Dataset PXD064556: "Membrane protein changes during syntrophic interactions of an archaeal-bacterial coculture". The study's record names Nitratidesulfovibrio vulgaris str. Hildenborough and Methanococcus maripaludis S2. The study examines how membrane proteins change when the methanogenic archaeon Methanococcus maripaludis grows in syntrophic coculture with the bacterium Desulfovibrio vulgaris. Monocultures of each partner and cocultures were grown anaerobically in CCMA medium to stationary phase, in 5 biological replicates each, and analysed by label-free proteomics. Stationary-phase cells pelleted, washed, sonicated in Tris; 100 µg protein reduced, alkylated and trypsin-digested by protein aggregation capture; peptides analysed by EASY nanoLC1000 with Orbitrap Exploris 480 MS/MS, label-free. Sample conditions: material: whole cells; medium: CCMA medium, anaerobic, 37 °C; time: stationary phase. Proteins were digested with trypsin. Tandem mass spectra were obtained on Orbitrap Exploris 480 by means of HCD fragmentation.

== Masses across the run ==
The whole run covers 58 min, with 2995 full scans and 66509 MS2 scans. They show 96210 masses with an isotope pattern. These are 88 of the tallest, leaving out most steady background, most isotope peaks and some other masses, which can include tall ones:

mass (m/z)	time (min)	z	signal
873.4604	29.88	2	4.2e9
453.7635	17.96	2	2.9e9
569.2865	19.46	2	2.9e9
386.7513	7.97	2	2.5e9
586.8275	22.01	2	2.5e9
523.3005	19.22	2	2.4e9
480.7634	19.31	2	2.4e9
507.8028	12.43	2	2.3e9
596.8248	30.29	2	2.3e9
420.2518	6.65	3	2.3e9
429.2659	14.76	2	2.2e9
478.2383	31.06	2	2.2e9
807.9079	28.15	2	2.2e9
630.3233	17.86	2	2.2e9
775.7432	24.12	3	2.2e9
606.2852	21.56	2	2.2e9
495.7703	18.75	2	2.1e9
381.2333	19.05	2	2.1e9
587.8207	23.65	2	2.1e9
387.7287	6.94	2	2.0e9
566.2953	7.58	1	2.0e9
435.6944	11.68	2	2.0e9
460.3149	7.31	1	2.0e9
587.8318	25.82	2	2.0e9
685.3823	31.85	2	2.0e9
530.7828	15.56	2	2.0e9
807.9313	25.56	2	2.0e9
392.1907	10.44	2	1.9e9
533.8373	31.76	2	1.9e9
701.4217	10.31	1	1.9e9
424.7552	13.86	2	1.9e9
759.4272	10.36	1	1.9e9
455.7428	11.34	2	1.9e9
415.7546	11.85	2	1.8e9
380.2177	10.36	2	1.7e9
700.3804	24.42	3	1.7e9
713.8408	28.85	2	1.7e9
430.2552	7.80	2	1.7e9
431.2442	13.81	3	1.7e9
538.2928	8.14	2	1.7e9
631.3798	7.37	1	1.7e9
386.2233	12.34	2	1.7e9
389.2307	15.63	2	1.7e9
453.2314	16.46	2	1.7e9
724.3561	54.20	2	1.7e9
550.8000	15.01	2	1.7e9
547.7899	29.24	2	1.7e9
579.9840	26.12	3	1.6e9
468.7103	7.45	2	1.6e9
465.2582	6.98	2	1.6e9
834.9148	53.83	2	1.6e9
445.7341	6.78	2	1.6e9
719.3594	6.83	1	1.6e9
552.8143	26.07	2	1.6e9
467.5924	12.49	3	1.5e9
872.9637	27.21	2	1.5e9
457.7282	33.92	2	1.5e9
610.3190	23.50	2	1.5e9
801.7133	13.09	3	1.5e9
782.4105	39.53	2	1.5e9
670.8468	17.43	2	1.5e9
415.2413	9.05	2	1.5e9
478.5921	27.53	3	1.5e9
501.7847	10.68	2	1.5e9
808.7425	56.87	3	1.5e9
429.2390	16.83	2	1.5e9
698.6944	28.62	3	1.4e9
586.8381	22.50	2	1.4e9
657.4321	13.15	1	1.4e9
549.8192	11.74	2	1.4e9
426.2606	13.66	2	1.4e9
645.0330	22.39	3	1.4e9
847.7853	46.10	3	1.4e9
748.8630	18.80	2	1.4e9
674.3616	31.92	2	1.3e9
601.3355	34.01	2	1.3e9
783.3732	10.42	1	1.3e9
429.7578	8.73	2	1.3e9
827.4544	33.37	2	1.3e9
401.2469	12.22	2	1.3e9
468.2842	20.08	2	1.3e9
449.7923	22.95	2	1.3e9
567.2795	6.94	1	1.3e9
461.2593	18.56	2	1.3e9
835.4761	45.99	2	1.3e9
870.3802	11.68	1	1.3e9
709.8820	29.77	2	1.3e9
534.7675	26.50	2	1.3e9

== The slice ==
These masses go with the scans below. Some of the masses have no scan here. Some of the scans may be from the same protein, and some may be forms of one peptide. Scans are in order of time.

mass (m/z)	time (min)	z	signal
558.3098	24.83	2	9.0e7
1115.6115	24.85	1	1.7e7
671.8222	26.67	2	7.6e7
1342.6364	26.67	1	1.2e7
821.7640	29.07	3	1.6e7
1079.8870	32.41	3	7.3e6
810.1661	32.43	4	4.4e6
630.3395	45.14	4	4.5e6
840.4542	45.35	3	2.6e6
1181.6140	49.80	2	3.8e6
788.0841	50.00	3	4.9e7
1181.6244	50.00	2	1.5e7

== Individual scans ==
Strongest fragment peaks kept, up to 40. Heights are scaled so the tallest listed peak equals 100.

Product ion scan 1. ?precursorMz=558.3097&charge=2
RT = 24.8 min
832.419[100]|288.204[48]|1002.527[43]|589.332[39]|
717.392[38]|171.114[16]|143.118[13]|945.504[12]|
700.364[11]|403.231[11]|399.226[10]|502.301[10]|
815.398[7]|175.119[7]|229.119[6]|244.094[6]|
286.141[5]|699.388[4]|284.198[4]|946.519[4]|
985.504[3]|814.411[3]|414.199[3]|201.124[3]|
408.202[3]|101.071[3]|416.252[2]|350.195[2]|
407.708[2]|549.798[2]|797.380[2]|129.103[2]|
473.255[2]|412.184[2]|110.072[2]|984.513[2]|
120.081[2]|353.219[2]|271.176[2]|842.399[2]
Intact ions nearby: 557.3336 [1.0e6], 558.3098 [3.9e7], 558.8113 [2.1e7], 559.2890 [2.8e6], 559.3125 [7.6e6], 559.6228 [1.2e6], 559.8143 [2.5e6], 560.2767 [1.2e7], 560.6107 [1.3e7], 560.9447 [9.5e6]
Assigned peaks:
101.071  immonium Q
143.118  a2
171.114  b2
175.119  y1
201.124  int(ID-CO)
229.119  int(ID)
244.094  int(DQ)
271.176  y2-NH3
284.198  b3
286.141  int(GID)
288.204  y2
350.195  y6-H2O^2+
399.226  b4
403.231  y3
407.708  y7-H2O^2+
408.202  y7-NH3^2+
414.199  int(GIDQ)
473.255  y8^2+
502.301  y4
549.798  precursor-NH3^2+
589.332  y5
699.388  y6-H2O
700.364  y6-NH3
717.392  y6
814.411  y7-H2O
815.398  y7-NH3
832.419  y7
945.504  y8
984.513  y9-H2O
985.504  y9-NH3
1002.527  y9
Proposed sequence: LGIDQSVDLR
ID confidence: 0.99
Close rivals: none

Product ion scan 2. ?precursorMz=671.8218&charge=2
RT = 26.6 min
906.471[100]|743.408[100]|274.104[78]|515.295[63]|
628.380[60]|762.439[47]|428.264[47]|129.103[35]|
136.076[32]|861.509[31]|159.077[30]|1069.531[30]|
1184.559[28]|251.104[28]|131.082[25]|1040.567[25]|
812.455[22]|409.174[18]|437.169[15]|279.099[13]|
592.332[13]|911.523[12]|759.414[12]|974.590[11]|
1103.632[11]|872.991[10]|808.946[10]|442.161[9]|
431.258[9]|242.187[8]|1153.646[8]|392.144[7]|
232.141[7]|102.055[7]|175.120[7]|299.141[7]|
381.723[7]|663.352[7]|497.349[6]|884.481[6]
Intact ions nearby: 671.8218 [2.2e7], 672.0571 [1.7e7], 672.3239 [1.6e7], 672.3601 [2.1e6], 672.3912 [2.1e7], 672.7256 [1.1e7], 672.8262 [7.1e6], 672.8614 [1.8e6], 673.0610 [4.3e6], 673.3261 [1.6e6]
Assigned peaks:
131.082  a2
136.076  immonium Y
159.077  b2
175.120  y1
232.141  y2
251.104  int(DY-CO)
274.104  b3
279.099  int(DY)
409.174  a4
428.264  y4
437.169  b4
442.161  int(DYY)
515.295  y5
628.380  y6
743.408  y7
906.471  y8
1069.531  y9
1184.559  y10
Proposed sequence: SADYYDLSPVGR
ID confidence: 0.99
Close rivals: none
Probably mixed in: GVIKVGEEVEIVGIKDTTK/3 at m/z 672.06, with b5 497.349, y5 592.332, y7 762.439, b8 812.455, y8 861.509, b9 911.523, y9 974.590, b10 1040.567, y10 1103.632, b11 1153.646

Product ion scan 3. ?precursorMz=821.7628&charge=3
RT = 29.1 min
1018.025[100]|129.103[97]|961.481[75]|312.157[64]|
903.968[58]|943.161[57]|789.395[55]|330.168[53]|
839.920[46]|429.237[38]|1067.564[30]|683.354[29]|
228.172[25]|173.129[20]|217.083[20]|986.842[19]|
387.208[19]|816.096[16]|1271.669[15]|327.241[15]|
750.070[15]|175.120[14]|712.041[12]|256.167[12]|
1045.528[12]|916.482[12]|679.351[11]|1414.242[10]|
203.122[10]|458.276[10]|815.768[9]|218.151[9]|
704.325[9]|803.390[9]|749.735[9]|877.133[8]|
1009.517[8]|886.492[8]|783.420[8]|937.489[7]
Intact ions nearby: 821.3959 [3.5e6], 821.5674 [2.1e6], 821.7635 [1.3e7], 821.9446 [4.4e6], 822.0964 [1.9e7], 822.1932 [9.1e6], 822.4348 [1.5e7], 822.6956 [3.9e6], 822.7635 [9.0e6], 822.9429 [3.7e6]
Assigned peaks:
175.120  y1
217.083  b2
312.157  b3-H2O
330.168  b3
429.237  b4
683.354  y11^2+
712.041  y18^3+
749.735  y19^3+
750.070  y19^3+ M+1
783.420  y20^3+
789.395  y13^2+
839.920  y14^2+
886.492  b8
903.968  y15^2+
961.481  y16^2+
1009.517  y17-NH3^2+
1018.025  y17^2+
1067.564  y18^2+
Proposed sequence: DTLVLDKTPDMEAAQVEIYRR
ID confidence: 0.90
Close rivals: none

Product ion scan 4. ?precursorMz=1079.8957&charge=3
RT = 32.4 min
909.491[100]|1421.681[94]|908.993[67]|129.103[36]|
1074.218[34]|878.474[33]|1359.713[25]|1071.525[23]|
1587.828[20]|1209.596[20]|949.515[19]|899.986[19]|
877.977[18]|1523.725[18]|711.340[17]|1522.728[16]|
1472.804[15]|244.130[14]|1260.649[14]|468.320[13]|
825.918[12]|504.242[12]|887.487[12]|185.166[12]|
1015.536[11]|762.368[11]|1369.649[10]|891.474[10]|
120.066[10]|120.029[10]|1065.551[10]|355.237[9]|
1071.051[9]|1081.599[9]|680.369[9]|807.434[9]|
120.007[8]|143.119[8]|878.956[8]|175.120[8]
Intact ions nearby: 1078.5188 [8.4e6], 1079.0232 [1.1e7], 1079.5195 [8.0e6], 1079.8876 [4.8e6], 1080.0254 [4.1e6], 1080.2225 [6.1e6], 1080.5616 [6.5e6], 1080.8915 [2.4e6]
Assigned peaks:
143.119  a2
175.120  y1
244.130  int(DK)
680.369  b13^2+
711.340  y12^2+
807.434  y6
825.918  y14^2+
878.474  y7
899.986  b17-H2O^2+
908.993  b17^2+
909.491  b17^2+ M+1
949.515  y8
1074.218  precursor-NH3^3+
1209.596  y10
1260.649  b12
1359.713  b13
1421.681  y12
1472.804  b14
1522.728  y13
1523.725  y13 M+1
1587.828  b15
Proposed sequence: GLETSSSLRDTLVLDKTPDMEAAQVEIYR
ID confidence: 0.90
Close rivals: none

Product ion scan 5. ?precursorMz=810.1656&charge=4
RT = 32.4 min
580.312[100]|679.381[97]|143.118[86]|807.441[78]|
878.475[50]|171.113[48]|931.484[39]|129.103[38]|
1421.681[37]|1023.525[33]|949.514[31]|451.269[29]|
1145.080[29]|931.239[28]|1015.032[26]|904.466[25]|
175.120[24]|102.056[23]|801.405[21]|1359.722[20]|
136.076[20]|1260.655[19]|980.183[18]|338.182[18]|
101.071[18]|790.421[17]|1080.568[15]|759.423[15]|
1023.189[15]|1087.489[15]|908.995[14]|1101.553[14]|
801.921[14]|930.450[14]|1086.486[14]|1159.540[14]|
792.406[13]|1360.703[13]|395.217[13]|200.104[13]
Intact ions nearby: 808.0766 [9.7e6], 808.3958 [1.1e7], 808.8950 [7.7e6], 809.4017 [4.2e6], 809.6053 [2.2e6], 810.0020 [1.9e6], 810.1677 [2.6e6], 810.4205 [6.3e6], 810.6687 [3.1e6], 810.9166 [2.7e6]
The same neutral mass as scan 4, in a different charge state and at about the same time. Shared peaks include scan 4's b12, b13, b17^2+, y1, y6, y7, y8 and y12.
Assigned peaks:
101.071  immonium Q
102.056  immonium E
136.076  immonium Y
143.118  a2
171.113  b2
175.120  y1
200.104  int(AQ)
338.182  y2
395.217  y6-H2O^2+
451.269  y3
580.312  y4
679.381  y5
790.421  y6-NH3
807.441  y6
878.475  y7
908.995  b17^2+
931.484  b9
949.514  y8
980.183  y26^3+
1015.032  b19^2+
1023.189  y27^3+
1023.525  y27^3+ M+1
1080.568  b20^2+
1145.080  b21^2+
1260.655  b12
1359.722  b13
1421.681  y12
Proposed sequence: GLETSSSLRDTLVLDKTPDMEAAQVEIYR
ID confidence: 0.99
Close rivals: none

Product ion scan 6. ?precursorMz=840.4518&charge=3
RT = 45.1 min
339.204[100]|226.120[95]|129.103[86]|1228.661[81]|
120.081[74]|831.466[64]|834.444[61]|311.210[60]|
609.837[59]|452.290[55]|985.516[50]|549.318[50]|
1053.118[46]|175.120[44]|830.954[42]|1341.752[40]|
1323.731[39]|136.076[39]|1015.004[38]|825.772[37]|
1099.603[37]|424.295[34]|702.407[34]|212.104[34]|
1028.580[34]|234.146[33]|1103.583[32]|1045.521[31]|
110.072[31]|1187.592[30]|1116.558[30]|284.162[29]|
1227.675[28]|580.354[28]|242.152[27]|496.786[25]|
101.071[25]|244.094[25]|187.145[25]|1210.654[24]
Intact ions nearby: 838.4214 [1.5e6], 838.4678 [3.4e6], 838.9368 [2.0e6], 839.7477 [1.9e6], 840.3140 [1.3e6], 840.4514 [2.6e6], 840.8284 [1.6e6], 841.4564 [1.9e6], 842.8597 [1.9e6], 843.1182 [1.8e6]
Assigned peaks:
120.081  immonium F
175.120  y1
496.786  b9^2+
549.318  y4
609.837  b11^2+
834.444  precursor-NH3^3+
985.516  b18^2+
1045.521  y8
1116.558  y9
1187.592  y10
Proposed sequence: RLRPSSPPTPEIAASFFDNLFR picked at isotope +1
ID confidence: 0.90
Close rivals: none

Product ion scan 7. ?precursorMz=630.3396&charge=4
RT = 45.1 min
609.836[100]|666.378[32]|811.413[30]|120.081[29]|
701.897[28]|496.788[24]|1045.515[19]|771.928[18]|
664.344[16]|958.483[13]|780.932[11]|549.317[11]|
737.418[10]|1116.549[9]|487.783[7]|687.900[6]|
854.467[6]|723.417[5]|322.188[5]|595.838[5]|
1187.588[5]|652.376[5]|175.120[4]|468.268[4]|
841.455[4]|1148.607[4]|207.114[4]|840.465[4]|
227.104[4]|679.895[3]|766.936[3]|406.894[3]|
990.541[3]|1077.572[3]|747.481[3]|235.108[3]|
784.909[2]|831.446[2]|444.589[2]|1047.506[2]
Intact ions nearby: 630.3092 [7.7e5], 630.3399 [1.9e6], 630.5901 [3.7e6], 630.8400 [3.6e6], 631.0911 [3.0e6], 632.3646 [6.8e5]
Assigned peaks:
120.081  immonium F
175.120  y1
207.114  int(SF-CO)
227.104  int(PE)
235.108  int(SF)
322.188  y2
406.894  b11^3+
444.589  b12^3+
468.268  b13^3+
487.783  b9-H2O^2+
496.788  b9^2+
549.317  y4
609.836  b11^2+
664.344  y5
666.378  b12^2+
701.897  b13^2+
737.418  b14^2+
771.928  b15-H2O^2+
780.932  b15^2+
811.413  y6
854.467  b16^2+
958.483  y7
1045.515  y8
1116.549  y9
1187.588  y10
Proposed sequence: RLRPSSPPTPEIAASFFDNLFR
ID confidence: 0.99
Close rivals: none

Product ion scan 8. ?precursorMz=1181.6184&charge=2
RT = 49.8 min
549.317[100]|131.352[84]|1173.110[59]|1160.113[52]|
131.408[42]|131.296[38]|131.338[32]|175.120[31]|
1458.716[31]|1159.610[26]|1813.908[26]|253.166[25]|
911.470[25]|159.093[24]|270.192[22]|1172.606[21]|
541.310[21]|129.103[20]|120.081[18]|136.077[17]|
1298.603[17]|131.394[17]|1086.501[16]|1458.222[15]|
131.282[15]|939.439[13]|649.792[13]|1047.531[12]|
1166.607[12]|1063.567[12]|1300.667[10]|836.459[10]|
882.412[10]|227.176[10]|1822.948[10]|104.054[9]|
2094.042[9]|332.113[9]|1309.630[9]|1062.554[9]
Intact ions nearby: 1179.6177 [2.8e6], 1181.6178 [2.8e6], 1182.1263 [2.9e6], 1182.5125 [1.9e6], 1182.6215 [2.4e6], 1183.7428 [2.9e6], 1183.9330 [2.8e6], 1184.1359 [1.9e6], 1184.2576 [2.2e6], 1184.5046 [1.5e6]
Assigned peaks:
120.081  immonium F
175.120  y1
253.166  b2-NH3
270.192  b2
541.310  b5
549.317  y4
836.459  b8
911.470  y16^2+
1062.554  b10
1063.567  b10 M+1
1172.606  precursor-H2O^2+
1173.110  precursor-NH3^2+
1300.667  y11
1813.908  b17
Proposed sequence: LRPSSPPTPEIAASFFDNLFR
ID confidence: 0.90
Close rivals: none

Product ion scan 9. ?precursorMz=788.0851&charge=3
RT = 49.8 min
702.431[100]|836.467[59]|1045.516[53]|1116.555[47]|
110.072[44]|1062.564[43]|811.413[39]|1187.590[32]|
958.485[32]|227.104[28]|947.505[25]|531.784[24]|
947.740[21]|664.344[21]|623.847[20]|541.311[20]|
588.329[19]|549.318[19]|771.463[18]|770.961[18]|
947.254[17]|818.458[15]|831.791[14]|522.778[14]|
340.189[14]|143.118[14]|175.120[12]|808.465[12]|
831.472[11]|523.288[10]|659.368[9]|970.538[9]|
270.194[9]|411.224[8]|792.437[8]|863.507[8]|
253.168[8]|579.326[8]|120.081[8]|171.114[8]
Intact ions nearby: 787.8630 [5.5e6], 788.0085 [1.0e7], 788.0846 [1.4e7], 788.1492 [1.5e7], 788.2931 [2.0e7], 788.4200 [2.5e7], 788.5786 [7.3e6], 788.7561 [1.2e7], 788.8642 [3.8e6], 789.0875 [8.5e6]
Same neutral mass as scan 8, in a different charge state and at about the same time. The peaks in common include scan 8's b2, b5, b8, b10, y1 and y4.
Assigned peaks:
120.081  immonium F
175.120  y1
227.104  int(PE)
253.168  b2-NH3
270.194  b2
340.189  int(PEI)
411.224  int(PEIA)
522.778  b10-H2O^2+
531.784  b10^2+
541.311  b5
549.318  y4
579.326  b11-H2O^2+
588.329  b11^2+
623.847  b12^2+
659.368  b13^2+
664.344  y5
811.413  y6
818.458  b8-H2O
836.467  b8
958.485  y7
1045.516  y8
1062.564  b10
1116.555  y9
1187.590  y10
Proposed sequence: LRPSSPPTPEIAASFFDNLFR
ID confidence: 0.99
Close rivals: none

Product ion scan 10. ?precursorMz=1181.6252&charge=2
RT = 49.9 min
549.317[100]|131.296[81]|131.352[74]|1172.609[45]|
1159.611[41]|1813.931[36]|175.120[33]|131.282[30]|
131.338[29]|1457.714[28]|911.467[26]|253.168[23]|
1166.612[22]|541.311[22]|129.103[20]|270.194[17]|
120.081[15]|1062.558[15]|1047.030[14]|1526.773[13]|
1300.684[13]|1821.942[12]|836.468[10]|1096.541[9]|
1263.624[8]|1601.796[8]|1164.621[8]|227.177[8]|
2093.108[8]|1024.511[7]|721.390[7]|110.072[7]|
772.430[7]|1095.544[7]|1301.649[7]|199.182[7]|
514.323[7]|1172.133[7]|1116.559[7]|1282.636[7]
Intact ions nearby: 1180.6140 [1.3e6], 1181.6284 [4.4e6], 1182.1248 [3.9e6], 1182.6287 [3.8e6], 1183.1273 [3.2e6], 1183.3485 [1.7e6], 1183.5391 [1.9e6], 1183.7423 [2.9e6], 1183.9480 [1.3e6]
Same neutral mass as scan 9, in a different charge state and at about the same time. The peaks in common include scan 9's b2, b5, b8, b10, y1, y4 and y9.
Assigned peaks:
120.081  immonium F
175.120  y1
253.168  b2-NH3
270.194  b2
541.311  b5
549.317  y4
836.468  b8
911.467  y16^2+
1047.030  y19^2+
1062.558  b10
1116.559  y9
1172.609  precursor-H2O^2+
1300.684  y11
1526.773  y13
1813.931  b17
1821.942  y16
Proposed sequence: LRPSSPPTPEIAASFFDNLFR
ID confidence: 0.90
Close rivals: none

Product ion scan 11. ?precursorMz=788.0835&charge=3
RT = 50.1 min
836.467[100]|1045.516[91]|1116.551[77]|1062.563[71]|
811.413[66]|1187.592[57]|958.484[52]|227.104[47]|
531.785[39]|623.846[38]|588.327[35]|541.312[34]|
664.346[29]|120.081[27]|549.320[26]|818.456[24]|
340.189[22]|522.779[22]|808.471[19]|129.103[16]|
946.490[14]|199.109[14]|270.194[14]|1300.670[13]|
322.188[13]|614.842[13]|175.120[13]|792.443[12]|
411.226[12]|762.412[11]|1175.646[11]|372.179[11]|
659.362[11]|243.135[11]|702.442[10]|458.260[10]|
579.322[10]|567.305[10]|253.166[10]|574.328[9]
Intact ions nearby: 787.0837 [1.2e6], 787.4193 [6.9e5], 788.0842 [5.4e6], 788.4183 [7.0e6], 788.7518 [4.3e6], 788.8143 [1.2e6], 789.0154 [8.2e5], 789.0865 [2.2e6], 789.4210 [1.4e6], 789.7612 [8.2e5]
The same precursor as scan 9 and at about the same time. The peaks in common include scan 9's y1, y4, y5, y6, y7, y8, y9 and y10.
Assigned peaks:
120.081  immonium F
175.120  y1
199.109  int(PT)
227.104  int(PE)
243.135  int(EI)
253.166  b2-NH3
270.194  b2
322.188  y2
340.189  int(PEI)
411.226  int(PEIA)
458.260  b9-H2O^2+
522.779  b10-H2O^2+
531.785  b10^2+
541.312  b5
549.320  y4
579.322  b11-H2O^2+
588.327  b11^2+
614.842  b12-H2O^2+
623.846  b12^2+
659.362  b13^2+
664.346  y5
808.471  a8
811.413  y6
818.456  b8-H2O
836.467  b8
958.484  y7
1045.516  y8
1062.563  b10
1116.551  y9
1175.646  b11
1187.592  y10
1300.670  y11
Proposed sequence: LRPSSPPTPEIAASFFDNLFR
ID confidence: 0.99
Close rivals: none

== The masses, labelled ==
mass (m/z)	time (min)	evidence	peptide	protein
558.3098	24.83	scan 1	LGIDQSVDLR	rpoB
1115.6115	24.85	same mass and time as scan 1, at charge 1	LGIDQSVDLR	rpoB
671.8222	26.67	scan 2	SADYYDLSPVGR	rpoB
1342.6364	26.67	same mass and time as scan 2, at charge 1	SADYYDLSPVGR	rpoB
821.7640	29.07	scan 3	DTLVLDKTPDMEAAQVEIYRR	rpoB
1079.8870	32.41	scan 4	GLETSSSLRDTLVLDKTPDMEAAQVEIYR	rpoB
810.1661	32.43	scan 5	GLETSSSLRDTLVLDKTPDMEAAQVEIYR	rpoB
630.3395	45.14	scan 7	RLRPSSPPTPEIAASFFDNLFR	rpoB
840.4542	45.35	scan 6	RLRPSSPPTPEIAASFFDNLFR picked at isotope +1	rpoB
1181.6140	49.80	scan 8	LRPSSPPTPEIAASFFDNLFR	rpoB
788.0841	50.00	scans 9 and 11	LRPSSPPTPEIAASFFDNLFR	rpoB
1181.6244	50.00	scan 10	LRPSSPPTPEIAASFFDNLFR	rpoB

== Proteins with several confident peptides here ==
- Scans 1, 2, 3, 4, 5, 6, 7, 8, 9, 10 and 11: 6 peptides of DNA-directed RNA polymerase subunit beta (rpoB, Q727C7, Nitratidesulfovibrio vulgaris). These scans cover residues 340-402 and 409-418 of its 1372 residues.